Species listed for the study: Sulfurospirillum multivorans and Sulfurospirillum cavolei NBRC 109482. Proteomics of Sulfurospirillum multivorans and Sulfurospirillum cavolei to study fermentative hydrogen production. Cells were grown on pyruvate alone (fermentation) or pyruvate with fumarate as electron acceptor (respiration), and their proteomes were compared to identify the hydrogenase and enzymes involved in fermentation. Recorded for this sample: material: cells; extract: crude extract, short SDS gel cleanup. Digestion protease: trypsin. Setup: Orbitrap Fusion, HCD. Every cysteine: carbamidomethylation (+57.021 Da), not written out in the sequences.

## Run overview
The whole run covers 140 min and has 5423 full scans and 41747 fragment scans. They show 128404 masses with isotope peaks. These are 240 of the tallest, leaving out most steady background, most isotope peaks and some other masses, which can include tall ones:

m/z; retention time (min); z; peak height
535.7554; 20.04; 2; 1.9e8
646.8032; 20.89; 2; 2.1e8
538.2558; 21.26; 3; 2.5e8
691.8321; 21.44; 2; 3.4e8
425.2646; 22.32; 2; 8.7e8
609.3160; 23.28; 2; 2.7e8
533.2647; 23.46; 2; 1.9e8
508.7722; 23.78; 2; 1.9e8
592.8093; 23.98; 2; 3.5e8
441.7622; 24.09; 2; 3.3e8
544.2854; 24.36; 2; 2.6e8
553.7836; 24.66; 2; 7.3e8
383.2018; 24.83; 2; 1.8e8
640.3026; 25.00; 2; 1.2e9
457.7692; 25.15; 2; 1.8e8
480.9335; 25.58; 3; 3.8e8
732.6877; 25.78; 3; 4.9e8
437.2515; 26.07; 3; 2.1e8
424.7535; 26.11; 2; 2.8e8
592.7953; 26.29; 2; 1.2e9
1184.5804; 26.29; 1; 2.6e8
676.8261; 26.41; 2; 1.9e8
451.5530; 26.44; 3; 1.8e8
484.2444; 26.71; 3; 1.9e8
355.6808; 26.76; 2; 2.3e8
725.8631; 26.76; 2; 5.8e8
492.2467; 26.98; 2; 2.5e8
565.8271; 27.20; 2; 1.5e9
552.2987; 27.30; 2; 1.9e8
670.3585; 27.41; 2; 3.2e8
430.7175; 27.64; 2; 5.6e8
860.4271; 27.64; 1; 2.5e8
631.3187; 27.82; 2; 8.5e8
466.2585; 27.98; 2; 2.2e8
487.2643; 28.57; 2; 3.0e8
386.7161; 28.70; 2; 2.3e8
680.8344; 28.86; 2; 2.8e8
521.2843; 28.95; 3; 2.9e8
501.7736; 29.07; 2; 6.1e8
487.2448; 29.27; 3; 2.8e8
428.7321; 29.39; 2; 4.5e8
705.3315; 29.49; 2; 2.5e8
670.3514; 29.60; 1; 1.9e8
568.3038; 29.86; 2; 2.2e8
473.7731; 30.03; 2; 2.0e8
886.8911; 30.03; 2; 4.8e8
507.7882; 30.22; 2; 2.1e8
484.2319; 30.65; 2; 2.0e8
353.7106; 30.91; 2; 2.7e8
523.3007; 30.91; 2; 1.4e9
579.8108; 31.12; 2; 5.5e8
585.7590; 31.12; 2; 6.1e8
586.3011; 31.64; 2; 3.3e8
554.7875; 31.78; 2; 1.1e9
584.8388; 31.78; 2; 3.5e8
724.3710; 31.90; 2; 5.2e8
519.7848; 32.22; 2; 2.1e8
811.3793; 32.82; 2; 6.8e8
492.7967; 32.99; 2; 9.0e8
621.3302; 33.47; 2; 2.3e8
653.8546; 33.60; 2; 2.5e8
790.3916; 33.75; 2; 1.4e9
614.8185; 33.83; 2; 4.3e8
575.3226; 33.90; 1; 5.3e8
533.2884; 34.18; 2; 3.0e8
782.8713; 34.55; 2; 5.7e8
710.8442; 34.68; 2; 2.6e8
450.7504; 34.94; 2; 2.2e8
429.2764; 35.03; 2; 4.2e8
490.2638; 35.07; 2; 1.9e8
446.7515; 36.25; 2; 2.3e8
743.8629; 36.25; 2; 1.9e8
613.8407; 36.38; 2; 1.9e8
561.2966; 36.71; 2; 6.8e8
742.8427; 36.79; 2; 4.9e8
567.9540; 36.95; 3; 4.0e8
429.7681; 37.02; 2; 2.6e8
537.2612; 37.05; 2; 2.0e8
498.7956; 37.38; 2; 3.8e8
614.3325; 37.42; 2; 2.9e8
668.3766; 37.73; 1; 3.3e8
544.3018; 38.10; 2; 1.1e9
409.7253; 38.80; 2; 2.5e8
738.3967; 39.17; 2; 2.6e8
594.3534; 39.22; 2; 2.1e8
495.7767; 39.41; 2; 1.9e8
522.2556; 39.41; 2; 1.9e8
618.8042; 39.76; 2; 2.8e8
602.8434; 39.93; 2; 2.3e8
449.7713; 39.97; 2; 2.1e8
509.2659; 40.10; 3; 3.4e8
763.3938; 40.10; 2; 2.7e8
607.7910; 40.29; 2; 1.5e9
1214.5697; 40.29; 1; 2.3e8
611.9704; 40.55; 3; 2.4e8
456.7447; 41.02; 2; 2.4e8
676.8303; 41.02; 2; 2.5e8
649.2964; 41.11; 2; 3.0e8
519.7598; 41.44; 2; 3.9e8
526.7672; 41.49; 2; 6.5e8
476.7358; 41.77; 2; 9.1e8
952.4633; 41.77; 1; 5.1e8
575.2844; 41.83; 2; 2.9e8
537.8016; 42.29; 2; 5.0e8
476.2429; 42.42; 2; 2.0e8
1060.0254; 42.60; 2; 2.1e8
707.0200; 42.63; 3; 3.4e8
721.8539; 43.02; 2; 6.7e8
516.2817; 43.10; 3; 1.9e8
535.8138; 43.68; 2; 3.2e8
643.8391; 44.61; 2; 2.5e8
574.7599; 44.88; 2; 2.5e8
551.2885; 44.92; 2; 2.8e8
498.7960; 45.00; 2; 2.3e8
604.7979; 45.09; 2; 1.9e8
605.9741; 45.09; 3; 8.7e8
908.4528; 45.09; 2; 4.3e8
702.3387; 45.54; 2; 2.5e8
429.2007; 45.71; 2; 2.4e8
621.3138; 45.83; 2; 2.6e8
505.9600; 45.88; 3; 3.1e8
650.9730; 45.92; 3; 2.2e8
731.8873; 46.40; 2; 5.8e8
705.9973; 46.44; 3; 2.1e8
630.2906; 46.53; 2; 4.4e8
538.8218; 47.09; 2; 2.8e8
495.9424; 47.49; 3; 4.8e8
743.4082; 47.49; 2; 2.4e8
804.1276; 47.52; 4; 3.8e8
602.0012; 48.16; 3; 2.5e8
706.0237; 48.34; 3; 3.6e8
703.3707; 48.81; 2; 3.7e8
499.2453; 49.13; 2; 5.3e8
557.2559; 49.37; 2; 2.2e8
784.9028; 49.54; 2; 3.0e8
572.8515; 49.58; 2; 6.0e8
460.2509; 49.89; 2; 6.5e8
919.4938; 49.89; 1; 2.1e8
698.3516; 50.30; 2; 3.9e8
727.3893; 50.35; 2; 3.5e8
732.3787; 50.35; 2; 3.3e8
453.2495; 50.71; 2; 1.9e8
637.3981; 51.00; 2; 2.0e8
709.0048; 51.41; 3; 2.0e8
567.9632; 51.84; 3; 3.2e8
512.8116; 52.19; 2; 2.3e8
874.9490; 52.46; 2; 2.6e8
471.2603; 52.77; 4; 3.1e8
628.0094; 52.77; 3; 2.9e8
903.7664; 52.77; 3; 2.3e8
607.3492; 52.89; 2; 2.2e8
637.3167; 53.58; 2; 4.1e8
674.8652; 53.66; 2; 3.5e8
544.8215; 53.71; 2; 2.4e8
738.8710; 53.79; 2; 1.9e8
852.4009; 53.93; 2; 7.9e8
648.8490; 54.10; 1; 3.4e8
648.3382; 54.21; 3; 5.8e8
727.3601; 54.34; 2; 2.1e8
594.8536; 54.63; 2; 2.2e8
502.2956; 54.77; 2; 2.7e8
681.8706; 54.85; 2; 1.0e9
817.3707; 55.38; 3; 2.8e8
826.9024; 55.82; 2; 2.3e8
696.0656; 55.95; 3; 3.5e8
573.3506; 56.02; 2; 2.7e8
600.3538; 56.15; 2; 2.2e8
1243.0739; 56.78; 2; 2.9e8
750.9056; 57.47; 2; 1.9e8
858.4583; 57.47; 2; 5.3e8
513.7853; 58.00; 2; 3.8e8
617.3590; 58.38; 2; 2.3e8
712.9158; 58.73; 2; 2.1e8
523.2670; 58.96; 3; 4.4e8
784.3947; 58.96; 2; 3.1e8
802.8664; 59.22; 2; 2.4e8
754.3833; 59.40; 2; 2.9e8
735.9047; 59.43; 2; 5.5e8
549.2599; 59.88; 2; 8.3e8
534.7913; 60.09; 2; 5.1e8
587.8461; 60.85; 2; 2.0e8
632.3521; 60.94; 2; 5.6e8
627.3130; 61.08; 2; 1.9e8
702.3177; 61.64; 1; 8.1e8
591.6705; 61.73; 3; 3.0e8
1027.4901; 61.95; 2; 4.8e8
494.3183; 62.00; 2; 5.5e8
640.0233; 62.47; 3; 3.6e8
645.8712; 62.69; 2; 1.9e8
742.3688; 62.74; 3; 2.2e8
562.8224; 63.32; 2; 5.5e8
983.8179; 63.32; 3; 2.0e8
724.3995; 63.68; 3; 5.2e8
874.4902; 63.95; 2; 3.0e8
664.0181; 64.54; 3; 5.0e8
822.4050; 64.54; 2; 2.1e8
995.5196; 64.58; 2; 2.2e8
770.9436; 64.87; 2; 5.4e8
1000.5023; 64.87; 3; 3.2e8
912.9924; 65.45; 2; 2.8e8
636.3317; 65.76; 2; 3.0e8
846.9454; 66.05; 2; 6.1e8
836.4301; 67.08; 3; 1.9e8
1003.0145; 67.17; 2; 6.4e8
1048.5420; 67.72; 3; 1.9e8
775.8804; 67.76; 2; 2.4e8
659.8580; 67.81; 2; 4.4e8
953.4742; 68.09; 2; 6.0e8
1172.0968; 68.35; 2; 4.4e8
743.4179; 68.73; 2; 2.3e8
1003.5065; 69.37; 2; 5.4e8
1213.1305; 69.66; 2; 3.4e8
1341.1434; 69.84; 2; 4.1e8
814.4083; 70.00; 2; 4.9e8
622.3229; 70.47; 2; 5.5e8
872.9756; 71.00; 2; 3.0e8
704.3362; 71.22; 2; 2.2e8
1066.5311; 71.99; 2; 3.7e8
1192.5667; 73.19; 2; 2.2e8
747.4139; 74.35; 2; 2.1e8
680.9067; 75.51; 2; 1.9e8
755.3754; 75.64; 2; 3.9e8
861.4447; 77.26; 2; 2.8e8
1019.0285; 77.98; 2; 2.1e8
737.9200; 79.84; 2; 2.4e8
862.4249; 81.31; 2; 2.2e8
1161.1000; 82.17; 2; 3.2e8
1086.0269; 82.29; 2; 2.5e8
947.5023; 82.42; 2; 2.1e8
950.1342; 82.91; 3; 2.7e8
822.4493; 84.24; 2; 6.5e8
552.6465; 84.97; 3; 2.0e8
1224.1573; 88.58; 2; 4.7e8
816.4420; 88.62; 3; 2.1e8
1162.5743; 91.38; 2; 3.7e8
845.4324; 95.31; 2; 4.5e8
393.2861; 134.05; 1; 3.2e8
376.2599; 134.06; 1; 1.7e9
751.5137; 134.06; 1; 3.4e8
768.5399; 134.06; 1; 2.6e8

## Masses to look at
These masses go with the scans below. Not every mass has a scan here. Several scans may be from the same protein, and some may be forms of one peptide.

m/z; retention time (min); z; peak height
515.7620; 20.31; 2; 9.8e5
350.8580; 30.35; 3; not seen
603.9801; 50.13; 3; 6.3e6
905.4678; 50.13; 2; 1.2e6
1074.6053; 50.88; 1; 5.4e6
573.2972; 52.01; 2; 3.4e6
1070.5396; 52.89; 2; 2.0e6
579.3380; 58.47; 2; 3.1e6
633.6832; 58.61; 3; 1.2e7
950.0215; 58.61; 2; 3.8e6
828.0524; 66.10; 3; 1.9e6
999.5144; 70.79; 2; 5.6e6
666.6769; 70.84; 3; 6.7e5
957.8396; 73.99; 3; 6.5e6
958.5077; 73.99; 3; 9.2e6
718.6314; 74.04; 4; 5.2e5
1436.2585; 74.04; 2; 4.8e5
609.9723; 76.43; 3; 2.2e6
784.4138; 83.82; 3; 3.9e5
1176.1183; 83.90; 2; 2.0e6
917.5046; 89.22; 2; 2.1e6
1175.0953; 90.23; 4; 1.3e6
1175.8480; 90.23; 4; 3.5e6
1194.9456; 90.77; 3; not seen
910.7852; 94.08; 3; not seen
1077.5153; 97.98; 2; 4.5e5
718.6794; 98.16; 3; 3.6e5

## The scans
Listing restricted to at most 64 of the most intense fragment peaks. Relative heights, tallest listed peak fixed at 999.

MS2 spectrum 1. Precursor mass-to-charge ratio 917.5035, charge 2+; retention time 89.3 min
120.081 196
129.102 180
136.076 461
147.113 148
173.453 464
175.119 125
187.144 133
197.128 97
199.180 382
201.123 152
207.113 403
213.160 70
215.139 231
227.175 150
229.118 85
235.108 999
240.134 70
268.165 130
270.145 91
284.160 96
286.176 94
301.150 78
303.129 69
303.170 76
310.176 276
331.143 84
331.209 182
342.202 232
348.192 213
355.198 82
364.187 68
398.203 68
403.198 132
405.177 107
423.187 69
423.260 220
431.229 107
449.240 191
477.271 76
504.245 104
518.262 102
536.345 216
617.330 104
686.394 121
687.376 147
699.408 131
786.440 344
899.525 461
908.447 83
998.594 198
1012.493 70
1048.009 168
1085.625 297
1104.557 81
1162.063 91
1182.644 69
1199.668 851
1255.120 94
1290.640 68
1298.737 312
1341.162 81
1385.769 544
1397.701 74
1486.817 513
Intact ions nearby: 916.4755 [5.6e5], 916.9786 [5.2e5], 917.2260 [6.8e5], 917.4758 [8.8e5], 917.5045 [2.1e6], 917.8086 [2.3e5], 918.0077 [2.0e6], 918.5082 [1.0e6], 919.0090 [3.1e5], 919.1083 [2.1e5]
Best candidate: YAITSVNSVISYLLYK
Match probability: 99%
Protein: Periplasmic protein (SMUL_1204, A0AA86AMF1)
Identified fragments: 129.102: y1-H2O; 136.076: Imm-Y; 147.113: y1; 187.144: int. IT-CO; 197.128: int. IT-H2O; 199.180: int. LL-CO; 201.123: int. IS; 207.113: a2; 213.160: int. VI; 215.139: int. IT; 227.175: int. LL; 235.108: b2; 268.165: int. AIT-H2O; 286.176: int. AIT; 301.150: int. SVN; 310.176: y2; 348.192: b3; 364.187: int. ISY; 423.260: y3; 431.229: b4-H2O; 449.240: b4; 477.271: int. ISYL; 518.262: b5-H2O; 536.345: y4; 617.330: b6-H2O; 699.408: y5; 786.440: y6; 899.525: y7; 998.594: y8; 1085.625: y9; 1182.644: y10-NH3; 1199.668: y10; 1298.737: y11; 1385.769: y12; 1486.817: y13

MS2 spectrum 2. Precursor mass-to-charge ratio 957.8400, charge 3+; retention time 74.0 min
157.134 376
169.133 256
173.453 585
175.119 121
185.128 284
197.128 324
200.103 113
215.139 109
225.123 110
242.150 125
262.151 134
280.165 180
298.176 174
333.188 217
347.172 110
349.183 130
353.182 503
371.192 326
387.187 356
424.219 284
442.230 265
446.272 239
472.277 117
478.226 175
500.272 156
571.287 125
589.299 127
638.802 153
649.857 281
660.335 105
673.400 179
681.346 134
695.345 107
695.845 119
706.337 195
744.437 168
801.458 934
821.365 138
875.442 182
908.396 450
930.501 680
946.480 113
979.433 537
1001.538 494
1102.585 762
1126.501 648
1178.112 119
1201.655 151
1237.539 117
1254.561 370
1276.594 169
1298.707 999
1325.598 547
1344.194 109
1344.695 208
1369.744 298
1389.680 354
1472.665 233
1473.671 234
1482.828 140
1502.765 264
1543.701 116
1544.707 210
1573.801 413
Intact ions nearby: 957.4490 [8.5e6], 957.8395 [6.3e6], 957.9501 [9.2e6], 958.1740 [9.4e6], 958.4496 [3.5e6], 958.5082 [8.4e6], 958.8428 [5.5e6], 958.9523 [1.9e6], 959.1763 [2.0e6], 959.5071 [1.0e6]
Best candidate: ALSDIQAGGYHYIIAPVTAEGANIIASR
Match probability: 99%
Protein: Periplasmic protein (SMUL_1204, A0AA86AMF1)
Identified fragments: 157.134: a2; 169.133: int. PV-CO; 175.119: y1; 185.128: b2; 197.128: int. PV; 200.103: int. QA; 242.150: int. IQ; 262.151: y2; 280.165: int. PVT-H2O; 298.176: int. PVT; 333.188: y3; 387.187: b4; 446.272: y4; 472.277: a5; 500.272: b5; 638.802: b12++; 649.857: y13++; 673.400: y6; 695.345: b13++; 695.845: b13++ isotope; 744.437: y7; 801.458: y8; 930.501: y9; 1001.538: y10; 1102.585: y11; 1178.112: y23-NH3++; 1201.655: y12; 1276.594: b12; 1298.707: y13; 1344.194: y26++; 1344.695: y26++ isotope; 1369.744: y14; 1389.680: b13; 1482.828: y15; 1502.765: b14; 1573.801: b15
Likely co-fragmented peptide: ELQAFAQFASDLDESSR/2 at m/z 957.45, with 349.183: y3; 371.192: b3; 442.230: b4; 478.226: y4; 589.299: b5; 660.335: b6; 706.337: y6; 821.365: y7; 908.396: y8; 979.433: y9; 1126.501: y10; 1254.561: y11; 1325.598: y12; 1472.665: y13; 1543.701: y14

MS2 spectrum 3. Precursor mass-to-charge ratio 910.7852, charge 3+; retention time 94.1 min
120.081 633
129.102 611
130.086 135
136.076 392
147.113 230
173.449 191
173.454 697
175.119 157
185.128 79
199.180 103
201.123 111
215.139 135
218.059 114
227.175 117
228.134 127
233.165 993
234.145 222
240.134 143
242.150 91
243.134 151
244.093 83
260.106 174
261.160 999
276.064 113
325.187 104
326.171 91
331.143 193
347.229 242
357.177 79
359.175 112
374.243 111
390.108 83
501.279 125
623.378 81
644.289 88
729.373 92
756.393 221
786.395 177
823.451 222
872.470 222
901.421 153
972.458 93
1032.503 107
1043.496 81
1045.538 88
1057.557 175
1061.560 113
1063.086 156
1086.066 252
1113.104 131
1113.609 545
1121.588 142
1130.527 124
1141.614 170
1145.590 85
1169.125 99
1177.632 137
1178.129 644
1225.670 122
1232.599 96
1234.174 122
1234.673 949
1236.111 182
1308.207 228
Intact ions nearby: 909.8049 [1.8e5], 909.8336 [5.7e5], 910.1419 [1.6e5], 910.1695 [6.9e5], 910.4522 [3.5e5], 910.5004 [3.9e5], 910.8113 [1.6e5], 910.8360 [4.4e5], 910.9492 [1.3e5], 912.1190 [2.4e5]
Best candidate: VCDNAGGIEEAILDKIFEPYFTTK
Match probability: 90%
Protein: histidine kinase (SMUL_2657, A0AA86DZ21)
Identified fragments: 120.081: Imm-F; 129.102: y1-H2O; 130.086: y1-NH3; 136.076: Imm-Y; 147.113: y1; 260.106: b2; 756.393: y6; 1032.503: y8; 1057.557: y18++; 1086.066: y19++; 1121.588: y20++; 1145.590: y9; 1236.111: y22++
Likely co-fragmented peptide: IFLETDNAIKEALKFEELYILSK/3 at m/z 909.83, with 234.145: y2; 261.160: b2; 347.229: y3; 374.243: b3; 623.378: y5; 1141.614: y9

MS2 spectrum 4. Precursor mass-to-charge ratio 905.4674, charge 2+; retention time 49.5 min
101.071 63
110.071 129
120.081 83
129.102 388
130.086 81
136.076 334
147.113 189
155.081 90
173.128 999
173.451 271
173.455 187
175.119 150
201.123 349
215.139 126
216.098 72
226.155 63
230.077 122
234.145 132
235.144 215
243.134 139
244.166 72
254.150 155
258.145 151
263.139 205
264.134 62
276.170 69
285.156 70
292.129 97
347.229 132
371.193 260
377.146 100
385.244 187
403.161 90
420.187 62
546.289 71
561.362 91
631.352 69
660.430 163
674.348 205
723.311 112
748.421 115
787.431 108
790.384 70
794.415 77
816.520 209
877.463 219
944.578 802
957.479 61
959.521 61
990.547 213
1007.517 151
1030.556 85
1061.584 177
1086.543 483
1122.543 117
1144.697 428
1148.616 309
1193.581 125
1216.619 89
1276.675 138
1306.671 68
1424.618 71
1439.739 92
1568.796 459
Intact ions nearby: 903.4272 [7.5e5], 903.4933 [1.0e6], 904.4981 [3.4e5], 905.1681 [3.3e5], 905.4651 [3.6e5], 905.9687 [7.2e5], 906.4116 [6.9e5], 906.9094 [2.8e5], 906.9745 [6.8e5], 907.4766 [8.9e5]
Best candidate: LEQYQSAIESSNIISK
Match probability: 99%
Protein: histidine kinase (SMUL_2657, A0AA86DZ21)
Identified fragments: 101.071: Imm-Q; 129.102: y1-H2O; 130.086: y1-NH3; 136.076: Imm-Y; 147.113: y1; 215.139: a2; 234.145: y2; 243.134: b2; 347.229: y3; 371.193: b3; 420.187: int. QYQ; 748.421: y7; 877.463: y8; 990.547: y9; 1061.584: y10; 1148.616: y11; 1276.675: y12; 1439.739: y13

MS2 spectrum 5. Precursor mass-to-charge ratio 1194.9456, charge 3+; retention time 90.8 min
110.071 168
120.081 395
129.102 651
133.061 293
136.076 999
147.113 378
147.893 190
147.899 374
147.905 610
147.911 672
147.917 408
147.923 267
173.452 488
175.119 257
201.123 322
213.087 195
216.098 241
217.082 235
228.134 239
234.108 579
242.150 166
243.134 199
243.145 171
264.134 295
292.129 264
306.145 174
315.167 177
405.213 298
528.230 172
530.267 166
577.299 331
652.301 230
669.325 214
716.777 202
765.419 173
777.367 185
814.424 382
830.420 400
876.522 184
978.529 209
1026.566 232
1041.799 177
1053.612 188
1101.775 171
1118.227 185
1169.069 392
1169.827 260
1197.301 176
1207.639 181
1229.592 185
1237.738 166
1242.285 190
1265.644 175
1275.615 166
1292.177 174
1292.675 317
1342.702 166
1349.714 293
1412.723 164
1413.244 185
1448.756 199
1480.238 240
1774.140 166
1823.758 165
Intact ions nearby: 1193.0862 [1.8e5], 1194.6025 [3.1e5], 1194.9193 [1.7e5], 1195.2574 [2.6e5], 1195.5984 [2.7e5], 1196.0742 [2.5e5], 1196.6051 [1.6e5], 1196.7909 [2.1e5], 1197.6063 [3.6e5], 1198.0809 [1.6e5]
Best candidate: no confident match

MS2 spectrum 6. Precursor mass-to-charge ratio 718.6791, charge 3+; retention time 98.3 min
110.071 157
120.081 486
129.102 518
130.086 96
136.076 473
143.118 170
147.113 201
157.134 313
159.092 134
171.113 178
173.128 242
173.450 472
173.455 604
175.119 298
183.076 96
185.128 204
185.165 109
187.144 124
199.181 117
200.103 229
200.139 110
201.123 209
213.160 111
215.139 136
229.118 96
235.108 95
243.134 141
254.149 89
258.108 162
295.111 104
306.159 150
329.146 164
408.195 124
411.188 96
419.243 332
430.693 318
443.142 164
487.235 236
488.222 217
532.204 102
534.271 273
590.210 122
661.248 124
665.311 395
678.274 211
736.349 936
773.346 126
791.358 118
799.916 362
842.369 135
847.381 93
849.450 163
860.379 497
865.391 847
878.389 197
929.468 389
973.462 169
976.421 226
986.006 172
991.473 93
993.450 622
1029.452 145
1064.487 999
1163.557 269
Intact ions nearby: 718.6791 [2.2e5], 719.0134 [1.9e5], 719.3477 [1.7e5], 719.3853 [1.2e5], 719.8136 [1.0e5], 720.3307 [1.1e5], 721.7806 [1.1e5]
Best candidate: QSEDFALSLVAQEAMDIMR
Match probability: 99%
Protein: histidine kinase (SMUL_2657, A0AA86DZ21)
Identified fragments: 120.081: Imm-F; 143.118: int. VA-CO; 157.134: int. AL-CO; 171.113: int. VA; 173.128: int. LS-CO; 175.119: y1; 185.128: int. AL; 185.165: int. LV-CO; 200.103: int. AQ; 201.123: int. LS; 213.160: int. LV; 229.118: int. DI; 258.108: int. QE; 306.159: y2; 329.146: int. AQE; 419.243: y3; 443.142: b4-NH3; 488.222: y8-H2O++; 534.271: y4; 590.210: b5-NH3; 661.248: b6-NH3; 665.311: y5; 678.274: b6; 736.349: y6; 773.346: b7-H2O; 791.358: b7; 847.381: y7-H2O; 860.379: b8-H2O; 865.391: y7; 878.389: b8; 973.462: b9-H2O; 976.421: y8-NH3; 991.473: b9; 993.450: y8; 1064.487: y9; 1163.557: y10

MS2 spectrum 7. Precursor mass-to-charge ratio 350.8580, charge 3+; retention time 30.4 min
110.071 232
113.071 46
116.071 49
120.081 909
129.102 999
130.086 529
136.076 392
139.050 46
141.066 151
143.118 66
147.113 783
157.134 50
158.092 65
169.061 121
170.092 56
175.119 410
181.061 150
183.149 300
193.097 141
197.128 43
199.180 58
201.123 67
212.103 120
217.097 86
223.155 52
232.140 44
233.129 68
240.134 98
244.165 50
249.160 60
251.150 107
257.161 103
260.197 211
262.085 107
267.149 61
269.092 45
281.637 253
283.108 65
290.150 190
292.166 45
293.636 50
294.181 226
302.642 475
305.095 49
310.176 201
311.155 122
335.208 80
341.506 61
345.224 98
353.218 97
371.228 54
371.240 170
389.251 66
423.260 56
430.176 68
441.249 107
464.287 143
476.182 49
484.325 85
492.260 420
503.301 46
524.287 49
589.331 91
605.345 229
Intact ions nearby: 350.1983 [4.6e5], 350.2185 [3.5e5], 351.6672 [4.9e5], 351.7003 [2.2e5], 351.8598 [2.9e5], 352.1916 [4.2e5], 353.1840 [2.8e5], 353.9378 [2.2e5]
Best candidate: unassigned

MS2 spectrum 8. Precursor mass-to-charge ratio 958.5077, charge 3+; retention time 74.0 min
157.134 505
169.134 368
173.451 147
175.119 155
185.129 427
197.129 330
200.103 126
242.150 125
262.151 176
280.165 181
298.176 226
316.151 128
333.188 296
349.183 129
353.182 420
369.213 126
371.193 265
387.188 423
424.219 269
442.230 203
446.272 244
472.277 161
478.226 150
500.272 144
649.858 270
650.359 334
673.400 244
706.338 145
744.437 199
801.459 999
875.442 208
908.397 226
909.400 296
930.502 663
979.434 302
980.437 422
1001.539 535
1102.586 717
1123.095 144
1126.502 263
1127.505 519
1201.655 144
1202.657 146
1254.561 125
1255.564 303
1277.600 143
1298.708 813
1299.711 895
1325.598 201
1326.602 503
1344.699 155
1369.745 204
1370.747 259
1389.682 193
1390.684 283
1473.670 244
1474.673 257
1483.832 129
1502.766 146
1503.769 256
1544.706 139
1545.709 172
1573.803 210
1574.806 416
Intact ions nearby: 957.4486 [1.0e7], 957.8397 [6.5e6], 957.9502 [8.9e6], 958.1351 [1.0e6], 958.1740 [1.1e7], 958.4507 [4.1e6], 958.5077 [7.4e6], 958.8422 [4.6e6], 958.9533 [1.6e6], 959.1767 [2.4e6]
Best candidate: ALSDIQAGGYHYIIAPVTAEGANIIASR via the M+2 peak
Match probability: 99%
Protein: Periplasmic protein (SMUL_1204, A0AA86AMF1)
Identified fragments: 157.134: a2; 169.134: int. PV-CO; 175.119: y1; 185.129: b2; 197.129: int. PV; 200.103: int. QA; 242.150: int. IQ; 262.151: y2; 280.165: int. PVT-H2O; 298.176: int. PVT; 316.151: int. LSD; 333.188: y3; 369.213: int. APVT; 387.188: b4; 446.272: y4; 472.277: a5; 500.272: b5; 649.858: y13++; 650.359: y13++ isotope; 673.400: y6; 744.437: y7; 801.459: y8; 930.502: y9; 1001.539: y10; 1102.586: y11; 1201.655: y12; 1202.657: y12 isotope; 1298.708: y13; 1299.711: y13 isotope; 1369.745: y14; 1370.747: y14 isotope; 1389.682: b13; 1390.684: b13 isotope; 1502.766: b14; 1503.769: b14 isotope; 1573.803: b15; 1574.806: b15 isotope

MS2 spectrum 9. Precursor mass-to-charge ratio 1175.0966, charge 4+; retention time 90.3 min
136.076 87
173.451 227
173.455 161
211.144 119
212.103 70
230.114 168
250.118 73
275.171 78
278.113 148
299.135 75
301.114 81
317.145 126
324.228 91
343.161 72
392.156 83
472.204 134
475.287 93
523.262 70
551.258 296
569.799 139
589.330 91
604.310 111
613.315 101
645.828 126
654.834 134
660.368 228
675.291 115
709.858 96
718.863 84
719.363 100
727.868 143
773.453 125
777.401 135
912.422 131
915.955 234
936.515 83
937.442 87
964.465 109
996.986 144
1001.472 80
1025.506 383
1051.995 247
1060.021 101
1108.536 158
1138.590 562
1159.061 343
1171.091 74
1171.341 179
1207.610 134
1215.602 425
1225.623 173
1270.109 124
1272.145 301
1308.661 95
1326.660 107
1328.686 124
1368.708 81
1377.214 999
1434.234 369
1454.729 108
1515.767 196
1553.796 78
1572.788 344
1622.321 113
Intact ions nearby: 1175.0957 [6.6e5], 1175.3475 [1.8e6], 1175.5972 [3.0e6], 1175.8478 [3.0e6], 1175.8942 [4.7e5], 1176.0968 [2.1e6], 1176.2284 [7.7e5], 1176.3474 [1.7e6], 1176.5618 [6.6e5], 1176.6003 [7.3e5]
Best candidate: ANDIHPYTLLSTQVNYNPLLLTLTQYEDRDQMYIANSIQK
Match probability: 99%
Protein: Periplasmic protein (SMUL_1204, A0AA86AMF1)
Identified fragments: 136.076: Imm-Y; 211.144: int. PL; 212.103: int. NP; 230.114: int. TQ; 250.118: int. NY-CO; 275.171: y2; 278.113: int. NY; 299.135: int. STQ-H2O; 301.114: b3; 317.145: int. STQ; 324.228: int. PLL; 343.161: int. NDI; 392.156: int. NYN; 475.287: y4; 523.262: a5; 551.258: b5; 569.799: b10++; 589.330: y5; 604.310: b11-H2O++; 613.315: b11++; 654.834: b12-H2O++; 660.368: y6; 718.863: b13-H2O++; 719.363: b13-H2O++ isotope; 727.868: b13++; 773.453: y7; 777.401: b14++; 912.422: b8; 915.955: b16++; 936.515: y8; 937.442: y15++; 964.465: b17-NH3++; 1001.472: y16++; 1025.506: b9; 1051.995: y17++; 1108.536: y18++; 1138.590: b10; 1159.061: y19++; 1207.610: b11-H2O; 1215.602: y20++; 1225.623: b11; 1272.145: y21++; 1308.661: b12-H2O; 1326.660: b12; 1328.686: y22++; 1368.708: y23-NH3++; 1377.214: y23++; 1434.234: y24++; 1454.729: b13; 1515.767: y25++; 1553.796: b14; 1572.788: y26++; 1622.321: y27++

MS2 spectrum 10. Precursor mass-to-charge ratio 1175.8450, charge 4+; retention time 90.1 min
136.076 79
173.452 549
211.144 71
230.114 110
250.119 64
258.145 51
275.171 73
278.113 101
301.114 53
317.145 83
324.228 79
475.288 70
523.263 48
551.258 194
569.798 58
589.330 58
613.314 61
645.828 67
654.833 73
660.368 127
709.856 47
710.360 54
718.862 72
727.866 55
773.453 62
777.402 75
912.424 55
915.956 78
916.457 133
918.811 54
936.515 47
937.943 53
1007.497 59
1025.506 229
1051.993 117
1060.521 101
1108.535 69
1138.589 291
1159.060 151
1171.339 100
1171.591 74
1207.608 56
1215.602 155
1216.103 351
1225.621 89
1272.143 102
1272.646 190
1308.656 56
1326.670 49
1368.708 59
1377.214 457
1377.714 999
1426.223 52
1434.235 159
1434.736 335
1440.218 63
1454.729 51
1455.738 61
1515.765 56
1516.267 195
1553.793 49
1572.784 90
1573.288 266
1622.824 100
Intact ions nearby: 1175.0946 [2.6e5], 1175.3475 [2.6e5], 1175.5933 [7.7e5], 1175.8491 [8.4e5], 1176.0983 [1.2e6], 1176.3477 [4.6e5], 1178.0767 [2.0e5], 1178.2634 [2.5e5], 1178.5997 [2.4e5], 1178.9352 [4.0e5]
Best candidate: ANDIHPYTLLSTQVNYNPLLLTLTQYEDRDQMYIANSIQK via the M+3 peak
Match probability: 40%
Close rivals: ANDIHPYTLLSTQVNYN(deam)PLLLTLTQYEDRDQMYIANSIQK via the M+2 peak (prob. 35%); ANDIHPYTLLSTQVN(deam)YNPLLLTLTQYEDRDQMYIANSIQK via the M+2 peak (prob. 25%)
A deamidated peptide is hard to tell from a heavier isotope of the unmodified one.
Protein: Periplasmic protein (SMUL_1204, A0AA86AMF1)
Identified fragments (best match): 136.076: Imm-Y; 211.144: int. PL; 230.114: int. TQ; 250.119: int. NY-CO; 258.145: y2-NH3; 275.171: y2; 278.113: int. NY; 301.114: b3; 317.145: int. STQ; 324.228: int. PLL; 475.288: y4; 523.263: a5; 551.258: b5; 569.798: b10++; 589.330: y5; 613.314: b11++; 654.833: b12-H2O++; 660.368: y6; 718.862: b13-H2O++; 727.866: b13++; 773.453: y7; 777.402: b14++; 912.424: b8; 915.956: b16++; 916.457: b16++ isotope; 936.515: y8; 1007.497: b9-H2O; 1025.506: b9; 1051.993: y17++; 1108.535: y18++; 1138.589: b10; 1159.060: y19++; 1207.608: b11-H2O; 1215.602: y20++; 1216.103: y20++ isotope; 1225.621: b11; 1272.143: y21++; 1272.646: y21++ isotope; 1308.656: b12-H2O; 1326.670: b12; 1368.708: y23-NH3++; 1377.214: y23++; 1377.714: y23++ isotope; 1434.235: y24++; 1434.736: y24++ isotope; 1454.729: b13; 1455.738: b13 isotope; 1515.765: y25++; 1516.267: y25++ isotope; 1553.793: b14; 1572.784: y26++; 1573.288: y26++ isotope

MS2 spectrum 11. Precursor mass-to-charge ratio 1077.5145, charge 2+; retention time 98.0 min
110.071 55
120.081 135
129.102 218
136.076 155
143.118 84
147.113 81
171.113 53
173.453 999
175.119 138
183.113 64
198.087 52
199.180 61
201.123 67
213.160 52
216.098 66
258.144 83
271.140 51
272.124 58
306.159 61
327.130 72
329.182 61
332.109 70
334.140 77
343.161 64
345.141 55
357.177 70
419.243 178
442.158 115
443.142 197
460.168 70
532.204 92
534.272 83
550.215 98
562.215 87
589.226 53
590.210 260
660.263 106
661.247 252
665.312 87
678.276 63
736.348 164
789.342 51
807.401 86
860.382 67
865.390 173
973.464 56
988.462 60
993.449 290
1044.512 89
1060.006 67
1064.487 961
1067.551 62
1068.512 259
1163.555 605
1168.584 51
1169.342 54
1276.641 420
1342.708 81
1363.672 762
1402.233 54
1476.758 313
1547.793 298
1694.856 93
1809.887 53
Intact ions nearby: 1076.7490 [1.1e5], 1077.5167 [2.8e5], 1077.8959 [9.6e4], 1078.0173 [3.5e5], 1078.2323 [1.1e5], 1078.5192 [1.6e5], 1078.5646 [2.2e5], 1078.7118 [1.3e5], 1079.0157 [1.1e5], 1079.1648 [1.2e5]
The same neutral mass as scan 6, at another charge and at about the same time. Recurring here: that scan's y3, y4, y5, y6, y7, y8, y9 and y10.
Best candidate: QSEDFALSLVAQEAMDIMR
Match probability: 99%
Protein: histidine kinase (SMUL_2657, A0AA86DZ21)
Identified fragments: 120.081: Imm-F; 143.118: int. VA-CO; 171.113: int. VA; 175.119: y1; 183.113: int. LS-H2O; 198.087: b2-H2O; 201.123: int. LS; 213.160: int. LV; 216.098: b2; 306.159: y2; 327.130: b3-H2O; 332.109: int. SED; 334.140: int. DFA; 345.141: b3; 419.243: y3; 442.158: b4-H2O; 443.142: b4-NH3; 460.168: b4; 534.272: y4; 589.226: b5-H2O; 590.210: b5-NH3; 660.263: b6-H2O; 661.247: b6-NH3; 665.312: y5; 678.276: b6; 736.348: y6; 860.382: b8-H2O; 865.390: y7; 973.464: b9-H2O; 993.449: y8; 1064.487: y9; 1068.512: prec-H2O++; 1163.555: y10; 1276.641: y11; 1363.672: y12; 1476.758: y13; 1547.793: y14; 1694.856: y15; 1809.887: y16

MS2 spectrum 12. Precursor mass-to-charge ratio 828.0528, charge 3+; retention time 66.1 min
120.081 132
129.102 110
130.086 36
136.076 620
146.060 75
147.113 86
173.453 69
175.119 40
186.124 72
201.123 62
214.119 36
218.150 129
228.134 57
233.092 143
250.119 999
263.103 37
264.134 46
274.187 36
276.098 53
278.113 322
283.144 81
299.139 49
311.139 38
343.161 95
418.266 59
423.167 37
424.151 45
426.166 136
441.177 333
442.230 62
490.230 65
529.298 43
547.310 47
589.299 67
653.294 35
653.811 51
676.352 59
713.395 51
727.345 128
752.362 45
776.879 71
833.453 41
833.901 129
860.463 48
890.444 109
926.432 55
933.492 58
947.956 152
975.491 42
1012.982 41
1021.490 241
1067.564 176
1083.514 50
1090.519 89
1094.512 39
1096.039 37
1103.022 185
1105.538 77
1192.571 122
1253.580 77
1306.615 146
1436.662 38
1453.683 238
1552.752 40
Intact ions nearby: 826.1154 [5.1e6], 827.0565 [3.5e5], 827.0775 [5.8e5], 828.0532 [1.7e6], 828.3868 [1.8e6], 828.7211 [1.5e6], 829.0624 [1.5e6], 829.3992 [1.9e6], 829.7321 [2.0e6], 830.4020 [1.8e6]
Best candidate: NYYFDLNVFNSGDEKEESIAK
Match probability: 99%
Protein: Periplasmic protein (SMUL_1204, A0AA86AMF1)
Identified fragments: 120.081: Imm-F; 129.102: y1-H2O; 130.086: y1-NH3; 136.076: Imm-Y; 147.113: y1; 186.124: int. NV-CO; 201.123: y2-NH3; 214.119: int. NV; 218.150: y2; 228.134: int. LN; 250.119: a2; 263.103: int. FD; 278.113: b2; 283.144: int. YF-CO; 311.139: int. YF; 343.161: int. DLN; 418.266: y4; 423.167: b3-H2O; 424.151: b3-NH3; 426.166: int. YFD; 441.177: b3; 442.230: int. DLNV; 490.230: int. FDLN; 529.298: y5-H2O; 547.310: y5; 653.811: y12++; 676.352: y6; 727.345: y13++; 776.879: y14++; 833.901: y15++; 890.444: y16++; 933.492: y8; 947.956: y17++; 1012.982: y18-NH3++; 1021.490: y18++; 1094.512: y19-NH3++; 1103.022: y19++; 1105.538: y10; 1192.571: y11; 1306.615: y12; 1436.662: y13-NH3; 1453.683: y13; 1552.752: y14

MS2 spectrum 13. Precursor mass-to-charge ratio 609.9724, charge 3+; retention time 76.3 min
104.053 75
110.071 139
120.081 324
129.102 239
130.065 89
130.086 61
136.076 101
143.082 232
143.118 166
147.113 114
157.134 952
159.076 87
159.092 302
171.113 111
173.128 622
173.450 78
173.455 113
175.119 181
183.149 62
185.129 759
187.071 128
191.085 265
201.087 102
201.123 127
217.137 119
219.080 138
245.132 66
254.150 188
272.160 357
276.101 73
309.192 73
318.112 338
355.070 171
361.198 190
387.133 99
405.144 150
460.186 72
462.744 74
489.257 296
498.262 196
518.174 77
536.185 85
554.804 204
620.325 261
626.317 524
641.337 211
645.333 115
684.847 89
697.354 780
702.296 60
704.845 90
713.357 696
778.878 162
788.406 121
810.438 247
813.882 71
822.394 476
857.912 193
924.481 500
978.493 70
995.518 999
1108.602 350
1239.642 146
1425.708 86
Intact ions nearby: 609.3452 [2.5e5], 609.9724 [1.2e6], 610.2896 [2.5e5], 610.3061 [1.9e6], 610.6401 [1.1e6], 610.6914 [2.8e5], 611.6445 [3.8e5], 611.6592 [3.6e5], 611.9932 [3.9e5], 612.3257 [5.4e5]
Best candidate: LASMGEMIANIAHQWR
Match probability: 99%
Protein: histidine kinase (SMUL_2657, A0AA86DZ21)
Identified fragments: 104.053: Imm-M; 110.071: Imm-H; 157.134: a2; 159.076: int. AS; 159.092: Imm-W; 175.119: y1; 185.129: b2; 187.071: int. GE; 191.085: int. SM-CO; 219.080: int. SM; 245.132: y3++; 254.150: b3-H2O; 272.160: b3; 276.101: int. SMG; 318.112: int. MGE; 361.198: y2; 405.144: int. SMGE; 462.744: y7++; 489.257: y3; 498.262: y8++; 554.804: y9++; 620.325: y10++; 626.317: y4; 684.847: y11++; 697.354: y5; 702.296: b7-H2O; 704.845: y12-NH3++; 713.357: y12++; 778.878: y13++; 810.438: y6; 813.882: y14-NH3++; 822.394: y14++; 857.912: y15++; 924.481: y7; 978.493: y8-NH3; 995.518: y8; 1108.602: y9; 1239.642: y10; 1425.708: y12

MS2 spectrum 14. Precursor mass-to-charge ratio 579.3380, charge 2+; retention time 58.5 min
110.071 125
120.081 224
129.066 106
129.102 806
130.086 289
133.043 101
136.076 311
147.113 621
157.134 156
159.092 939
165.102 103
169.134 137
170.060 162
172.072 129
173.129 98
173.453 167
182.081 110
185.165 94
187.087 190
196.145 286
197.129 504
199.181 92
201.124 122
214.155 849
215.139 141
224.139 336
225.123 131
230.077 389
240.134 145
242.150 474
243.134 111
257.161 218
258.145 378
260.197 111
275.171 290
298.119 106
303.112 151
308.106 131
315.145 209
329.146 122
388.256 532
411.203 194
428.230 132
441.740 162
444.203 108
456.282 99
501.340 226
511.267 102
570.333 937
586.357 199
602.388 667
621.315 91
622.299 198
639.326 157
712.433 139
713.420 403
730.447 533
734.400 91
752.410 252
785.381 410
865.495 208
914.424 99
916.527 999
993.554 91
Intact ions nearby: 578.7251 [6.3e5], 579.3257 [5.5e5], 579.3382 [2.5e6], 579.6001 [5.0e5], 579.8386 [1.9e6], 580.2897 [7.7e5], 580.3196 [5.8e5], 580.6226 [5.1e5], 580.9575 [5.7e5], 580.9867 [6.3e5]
Best candidate: QLWQTILQK
Match probability: 99%
Protein: histidine kinase (SMUL_2657, A0AA86DZ21)
Identified fragments: 129.102: y1-H2O; 130.086: y1-NH3; 147.113: y1; 159.092: Imm-W; 197.129: int. TI-H2O; 214.155: a2; 215.139: int. TI; 224.139: b2-H2O; 225.123: b2-NH3; 242.150: b2; 257.161: y2-H2O; 258.145: y2-NH3; 275.171: y2; 315.145: int. WQ; 388.256: y3; 411.203: b3-NH3; 428.230: b3; 456.282: int. QTIL; 501.340: y4; 570.333: prec-H2O++; 602.388: y5; 639.326: b5-H2O; 712.433: y6-H2O; 713.420: y6-NH3; 730.447: y6; 752.410: b6-H2O; 865.495: b7-H2O; 916.527: y7; 993.554: b8-H2O

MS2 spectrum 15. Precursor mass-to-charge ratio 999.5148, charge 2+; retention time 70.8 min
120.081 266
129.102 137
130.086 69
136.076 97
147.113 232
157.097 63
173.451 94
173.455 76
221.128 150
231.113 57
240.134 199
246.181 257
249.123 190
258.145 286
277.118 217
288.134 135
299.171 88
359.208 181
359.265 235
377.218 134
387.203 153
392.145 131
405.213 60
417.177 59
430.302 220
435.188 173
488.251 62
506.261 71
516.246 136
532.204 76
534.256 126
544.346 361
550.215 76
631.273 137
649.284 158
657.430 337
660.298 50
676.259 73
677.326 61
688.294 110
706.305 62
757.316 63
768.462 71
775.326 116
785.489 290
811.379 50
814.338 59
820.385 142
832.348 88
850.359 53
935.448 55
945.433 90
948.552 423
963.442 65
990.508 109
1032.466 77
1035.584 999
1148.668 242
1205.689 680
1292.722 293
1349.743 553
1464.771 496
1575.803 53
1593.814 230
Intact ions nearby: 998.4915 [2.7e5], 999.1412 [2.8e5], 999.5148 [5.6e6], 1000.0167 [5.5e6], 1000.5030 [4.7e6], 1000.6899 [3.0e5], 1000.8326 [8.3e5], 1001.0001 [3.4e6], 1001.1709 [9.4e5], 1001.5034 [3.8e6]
Best candidate: VGTFEDGSGLSYQLNALVK
Match probability: 98%
Protein: Periplasmic protein (SMUL_1204, A0AA86AMF1)
Identified fragments: 120.081: Imm-F; 129.102: a2; 130.086: y1-NH3; 136.076: Imm-Y; 147.113: y1; 157.097: b2; 221.128: int. TF-CO; 231.113: int. TF-H2O; 240.134: b3-H2O; 246.181: y2; 249.123: int. TF; 258.145: b3; 277.118: int. FE; 299.171: int. LNA; 359.265: y3; 377.218: a4; 387.203: b4-H2O; 392.145: int. FED; 405.213: b4; 430.302: y4; 435.188: int. GTFE; 506.261: a5; 516.246: b5-H2O; 534.256: b5; 544.346: y5; 631.273: b6-H2O; 649.284: b6; 657.430: y6; 688.294: b7-H2O; 706.305: b7; 768.462: y7-NH3; 775.326: b8-H2O; 785.489: y7; 832.348: b9-H2O; 850.359: b9; 935.448: a10; 945.433: b10-H2O; 948.552: y8; 963.442: b10; 990.508: prec-H2O++; 1032.466: b11-H2O; 1035.584: y9; 1148.668: y10; 1205.689: y11; 1292.722: y12; 1349.743: y13; 1464.771: y14; 1575.803: y15-H2O; 1593.814: y15

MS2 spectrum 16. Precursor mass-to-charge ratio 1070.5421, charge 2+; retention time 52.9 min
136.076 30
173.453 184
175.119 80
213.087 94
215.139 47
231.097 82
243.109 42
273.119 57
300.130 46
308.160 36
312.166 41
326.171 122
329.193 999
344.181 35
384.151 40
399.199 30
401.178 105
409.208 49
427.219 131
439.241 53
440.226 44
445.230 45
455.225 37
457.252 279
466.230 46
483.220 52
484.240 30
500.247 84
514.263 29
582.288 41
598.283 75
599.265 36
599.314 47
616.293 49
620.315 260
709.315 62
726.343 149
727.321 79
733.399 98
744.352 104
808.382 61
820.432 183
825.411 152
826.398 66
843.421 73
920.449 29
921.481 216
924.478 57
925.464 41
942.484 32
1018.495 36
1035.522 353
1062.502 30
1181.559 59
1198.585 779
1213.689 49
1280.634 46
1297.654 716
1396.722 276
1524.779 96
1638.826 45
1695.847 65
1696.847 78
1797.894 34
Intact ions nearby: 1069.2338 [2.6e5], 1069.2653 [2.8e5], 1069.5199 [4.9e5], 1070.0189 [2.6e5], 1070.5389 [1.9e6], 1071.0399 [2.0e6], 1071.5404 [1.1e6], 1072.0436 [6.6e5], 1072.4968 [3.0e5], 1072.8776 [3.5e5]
Best candidate: ETITGNQVVYNTSLYQPGR
Match probability: 99%
Protein: Periplasmic protein (SMUL_1204, A0AA86AMF1)
Identified fragments: 136.076: Imm-Y; 175.119: y1; 213.087: b2-H2O; 215.139: int. TI; 231.097: b2; 243.109: int. NQ; 273.119: int. TGN; 300.130: int. GNQ; 312.166: y3-NH3; 326.171: b3-H2O; 329.193: y3; 344.181: b3; 399.199: int. GNQV; 401.178: int. TGNQ; 427.219: b4-H2O; 439.241: y4-H2O; 440.226: y4-NH3; 445.230: b4; 457.252: y4; 484.240: b5-H2O; 598.283: b6-H2O; 599.265: b6-NH3; 616.293: b6; 620.315: y5; 726.343: b7-H2O; 727.321: b7-NH3; 733.399: y6; 744.352: b7; 820.432: y7; 825.411: b8-H2O; 826.398: b8-NH3; 843.421: b8; 921.481: y8; 924.478: b9-H2O; 925.464: b9-NH3; 942.484: b9; 1018.495: y9-NH3; 1035.522: y9; 1181.559: y10-NH3; 1198.585: y10; 1280.634: y11-NH3; 1297.654: y11; 1396.722: y12; 1524.779: y13; 1638.826: y14; 1695.847: y15; 1696.847: y15 isotope

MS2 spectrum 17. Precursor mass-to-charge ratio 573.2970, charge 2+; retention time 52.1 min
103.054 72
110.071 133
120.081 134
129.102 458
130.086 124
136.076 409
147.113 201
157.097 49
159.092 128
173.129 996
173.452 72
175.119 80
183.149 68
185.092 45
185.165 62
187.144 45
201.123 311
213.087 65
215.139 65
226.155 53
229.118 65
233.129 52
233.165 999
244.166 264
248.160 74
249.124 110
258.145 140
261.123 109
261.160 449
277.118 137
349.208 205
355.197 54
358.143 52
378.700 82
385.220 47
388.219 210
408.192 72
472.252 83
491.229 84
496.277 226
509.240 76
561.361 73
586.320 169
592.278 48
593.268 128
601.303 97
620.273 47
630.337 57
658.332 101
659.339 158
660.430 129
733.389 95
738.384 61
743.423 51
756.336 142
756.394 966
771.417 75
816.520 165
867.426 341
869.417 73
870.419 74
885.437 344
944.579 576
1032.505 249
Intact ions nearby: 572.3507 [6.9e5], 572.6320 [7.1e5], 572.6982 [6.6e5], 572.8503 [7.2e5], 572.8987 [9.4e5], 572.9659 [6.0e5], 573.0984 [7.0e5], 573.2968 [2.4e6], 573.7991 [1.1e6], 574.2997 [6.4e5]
Relative to scan 3, this peptide measures about 1584.75 Da lighter. Shared peaks include scan 3's y1, y6 and y8.
Best candidate: IFEPYFTTK
Match probability: 99%
Protein: histidine kinase (SMUL_2657, A0AA86DZ21)
Identified fragments: 120.081: Imm-F; 129.102: y1-H2O; 130.086: y1-NH3; 136.076: Imm-Y; 147.113: y1; 233.129: int. PY-CO; 233.165: a2; 248.160: y2; 249.124: int. FT; 261.123: int. PY; 261.160: b2; 277.118: int. FE; 349.208: y3; 378.700: y6++; 408.192: int. PYF; 496.277: y4; 509.240: int. PYFT; 659.339: y5; 738.384: y6-H2O; 756.394: y6; 867.426: y7-H2O; 885.437: y7; 1032.505: y8

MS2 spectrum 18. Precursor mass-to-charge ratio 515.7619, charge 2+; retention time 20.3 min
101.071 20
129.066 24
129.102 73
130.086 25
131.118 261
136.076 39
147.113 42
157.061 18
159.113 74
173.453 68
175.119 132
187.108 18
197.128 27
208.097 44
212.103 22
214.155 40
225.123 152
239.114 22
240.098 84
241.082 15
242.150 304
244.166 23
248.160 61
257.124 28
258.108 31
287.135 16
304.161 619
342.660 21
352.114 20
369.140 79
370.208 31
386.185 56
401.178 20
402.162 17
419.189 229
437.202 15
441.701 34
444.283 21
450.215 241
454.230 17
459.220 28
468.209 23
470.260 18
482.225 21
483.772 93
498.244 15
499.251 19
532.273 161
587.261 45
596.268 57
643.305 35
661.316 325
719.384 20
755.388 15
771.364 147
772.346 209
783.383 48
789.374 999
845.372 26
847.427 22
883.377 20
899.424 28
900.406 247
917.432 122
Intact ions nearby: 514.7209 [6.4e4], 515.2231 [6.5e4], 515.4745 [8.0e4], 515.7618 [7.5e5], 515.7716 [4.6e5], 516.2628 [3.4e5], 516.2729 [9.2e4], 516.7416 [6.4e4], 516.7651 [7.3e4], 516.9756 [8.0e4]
Best candidate: IQQEIDER
Match probability: 99%
Protein: a variant or close relative of histidine kinase (SMUL_2657, A0AA86DZ21)
Identified fragments: 101.071: Imm-Q; 175.119: y1; 214.155: a2; 225.123: b2-NH3; 240.098: int. QE-H2O; 242.150: b2; 257.124: int. QQ; 258.108: int. QE; 287.135: y2-NH3; 304.161: y2; 370.208: b3; 386.185: y6-H2O++; 401.178: y3-H2O; 402.162: y3-NH3; 419.189: y3; 450.215: y7-H2O++; 459.220: y7++; 482.225: b4-NH3; 499.251: b4; 532.273: y4; 643.305: y5-H2O; 661.316: y5; 771.364: y6-H2O; 772.346: y6-NH3; 789.374: y6; 899.424: y7-H2O; 900.406: y7-NH3; 917.432: y7

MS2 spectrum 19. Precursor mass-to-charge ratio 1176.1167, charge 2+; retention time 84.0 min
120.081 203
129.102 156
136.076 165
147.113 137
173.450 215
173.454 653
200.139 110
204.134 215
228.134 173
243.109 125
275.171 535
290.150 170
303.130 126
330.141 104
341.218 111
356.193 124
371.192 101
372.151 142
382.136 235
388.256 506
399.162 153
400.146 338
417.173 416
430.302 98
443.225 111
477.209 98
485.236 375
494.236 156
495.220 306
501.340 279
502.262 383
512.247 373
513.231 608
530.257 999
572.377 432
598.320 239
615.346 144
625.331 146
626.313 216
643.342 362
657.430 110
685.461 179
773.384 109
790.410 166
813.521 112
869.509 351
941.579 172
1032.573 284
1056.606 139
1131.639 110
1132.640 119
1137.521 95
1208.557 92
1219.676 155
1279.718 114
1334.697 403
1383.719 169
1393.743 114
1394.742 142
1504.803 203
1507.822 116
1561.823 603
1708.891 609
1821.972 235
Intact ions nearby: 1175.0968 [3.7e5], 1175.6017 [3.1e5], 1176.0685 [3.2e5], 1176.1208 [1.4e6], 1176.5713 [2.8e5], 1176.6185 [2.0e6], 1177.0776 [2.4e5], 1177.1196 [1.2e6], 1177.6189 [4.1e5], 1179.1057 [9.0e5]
Best candidate: SSGANIIFGGIDYDQQIALLAGK
Match probability: 99%
Protein: Periplasmic protein (SMUL_1204, A0AA86AMF1)
Identified fragments: 120.081: Imm-F; 129.102: y1-H2O; 136.076: Imm-Y; 147.113: y1; 200.139: int. NI-CO; 204.134: y2; 228.134: int. NI; 243.109: int. GAN; 275.171: y3; 303.130: b4; 330.141: int. SGAN; 341.218: int. NII; 356.193: int. GANI; 372.151: int. DQQ; 388.256: y4; 399.162: b5-H2O; 400.146: b5-NH3; 417.173: b5; 485.236: int. DQQI; 501.340: y5; 502.262: a6; 512.247: b6-H2O; 513.231: b6-NH3; 530.257: b6; 572.377: y6; 615.346: a7; 625.331: b7-H2O; 626.313: b7-NH3; 643.342: b7; 685.461: y7; 773.384: b8-NH3; 790.410: b8; 813.521: y8; 941.579: y9; 1056.606: y10; 1219.676: y11; 1334.697: y12; 1504.803: y14; 1561.823: y15; 1708.891: y16; 1821.972: y17

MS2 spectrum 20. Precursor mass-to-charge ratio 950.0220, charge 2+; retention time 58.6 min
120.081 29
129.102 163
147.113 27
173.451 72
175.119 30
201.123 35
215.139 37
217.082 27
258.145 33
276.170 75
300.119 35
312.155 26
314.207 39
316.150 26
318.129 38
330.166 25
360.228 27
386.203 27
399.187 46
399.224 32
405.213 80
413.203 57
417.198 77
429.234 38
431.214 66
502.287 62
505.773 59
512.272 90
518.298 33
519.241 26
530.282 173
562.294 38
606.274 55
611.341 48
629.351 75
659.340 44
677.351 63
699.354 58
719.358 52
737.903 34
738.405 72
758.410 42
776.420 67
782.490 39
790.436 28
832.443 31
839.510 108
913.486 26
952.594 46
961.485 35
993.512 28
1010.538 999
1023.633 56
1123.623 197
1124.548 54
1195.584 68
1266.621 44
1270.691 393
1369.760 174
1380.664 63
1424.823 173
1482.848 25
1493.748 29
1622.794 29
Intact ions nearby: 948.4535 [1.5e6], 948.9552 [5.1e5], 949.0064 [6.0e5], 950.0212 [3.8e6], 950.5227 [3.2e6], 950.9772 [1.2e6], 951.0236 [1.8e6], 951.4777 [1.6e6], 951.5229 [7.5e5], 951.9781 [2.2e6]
Best candidate: VTDTLVFIPTLHSSNVR
Match probability: 99%
Protein: Periplasmic protein (SMUL_1204, A0AA86AMF1)
Identified fragments: 120.081: Imm-F; 175.119: y1; 201.123: b2; 215.139: int. TL; 217.082: int. TD; 300.119: int. TDT-H2O; 312.155: int. DTL-H2O; 314.207: int. TLV; 316.150: b3; 318.129: int. TDT; 330.166: int. DTL; 360.228: int. LVF; 399.187: b4-H2O; 417.198: b4; 429.234: int. DTLV; 431.214: int. TDTL; 502.287: a5; 505.773: y9++; 512.272: b5-H2O; 530.282: b5; 562.294: y5; 611.341: b6-H2O; 629.351: b6; 699.354: y6; 758.410: b7-H2O; 776.420: b7; 913.486: y8; 993.512: y9-NH3; 1010.538: y9; 1123.623: y10; 1270.691: y11; 1369.760: y12; 1482.848: y13

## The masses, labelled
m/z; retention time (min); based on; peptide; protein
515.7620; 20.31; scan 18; IQQEIDER; a variant or close relative of histidine kinase (A0AA86DZ21)
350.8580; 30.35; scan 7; unknown; -
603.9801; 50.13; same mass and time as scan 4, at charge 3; LEQYQSAIESSNIISK; histidine kinase (A0AA86DZ21)
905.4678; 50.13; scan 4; LEQYQSAIESSNIISK; histidine kinase (A0AA86DZ21)
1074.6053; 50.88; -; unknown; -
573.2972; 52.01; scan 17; IFEPYFTTK; histidine kinase (A0AA86DZ21)
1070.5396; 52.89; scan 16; ETITGNQVVYNTSLYQPGR; Periplasmic protein (A0AA86AMF1)
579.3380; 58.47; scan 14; QLWQTILQK; histidine kinase (A0AA86DZ21)
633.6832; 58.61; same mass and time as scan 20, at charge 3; VTDTLVFIPTLHSSNVR; Periplasmic protein (A0AA86AMF1)
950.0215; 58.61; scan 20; VTDTLVFIPTLHSSNVR; Periplasmic protein (A0AA86AMF1)
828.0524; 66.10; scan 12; NYYFDLNVFNSGDEKEESIAK; Periplasmic protein (A0AA86AMF1)
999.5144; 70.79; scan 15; VGTFEDGSGLSYQLNALVK; Periplasmic protein (A0AA86AMF1)
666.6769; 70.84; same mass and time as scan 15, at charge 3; VGTFEDGSGLSYQLNALVK; Periplasmic protein (A0AA86AMF1)
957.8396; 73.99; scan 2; ALSDIQAGGYHYIIAPVTAEGANIIASR; Periplasmic protein (A0AA86AMF1)
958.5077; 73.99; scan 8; ALSDIQAGGYHYIIAPVTAEGANIIASR via the M+2 peak; Periplasmic protein (A0AA86AMF1)
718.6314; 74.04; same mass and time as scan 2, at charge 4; ALSDIQAGGYHYIIAPVTAEGANIIASR; Periplasmic protein (A0AA86AMF1)
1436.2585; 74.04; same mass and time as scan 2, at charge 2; ALSDIQAGGYHYIIAPVTAEGANIIASR; Periplasmic protein (A0AA86AMF1)
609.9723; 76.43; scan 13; LASMGEMIANIAHQWR; histidine kinase (A0AA86DZ21)
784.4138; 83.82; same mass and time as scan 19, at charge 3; SSGANIIFGGIDYDQQIALLAGK; Periplasmic protein (A0AA86AMF1)
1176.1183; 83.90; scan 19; SSGANIIFGGIDYDQQIALLAGK; Periplasmic protein (A0AA86AMF1)
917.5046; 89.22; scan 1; YAITSVNSVISYLLYK; Periplasmic protein (A0AA86AMF1)
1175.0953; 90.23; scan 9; ANDIHPYTLLSTQVNYNPLLLTLTQYEDRDQMYIANSIQK; Periplasmic protein (A0AA86AMF1)
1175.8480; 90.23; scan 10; ANDIHPYTLLSTQVNYNPLLLTLTQYEDRDQMYIANSIQK via the M+3 peak (uncertain); Periplasmic protein (A0AA86AMF1)
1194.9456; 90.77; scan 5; unknown; -
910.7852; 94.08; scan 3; VCDNAGGIEEAILDKIFEPYFTTK; histidine kinase (A0AA86DZ21)
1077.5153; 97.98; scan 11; QSEDFALSLVAQEAMDIMR; histidine kinase (A0AA86DZ21)
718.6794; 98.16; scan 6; QSEDFALSLVAQEAMDIMR; histidine kinase (A0AA86DZ21)

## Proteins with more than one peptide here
- Scans 1, 2, 8, 9, 10, 12, 15, 16, 19 and 20: 8 peptides of Periplasmic protein (SMUL_1204, A0AA86AMF1). These scans cover residues 132-236, 241-259, 311-350 and 397-415 of its 422 residues.
- Scans 3, 4, 6, 11, 13, 14, 17 and 18: 7 peptides of histidine kinase (SMUL_2657, A0AA86DZ21) or of its close relatives.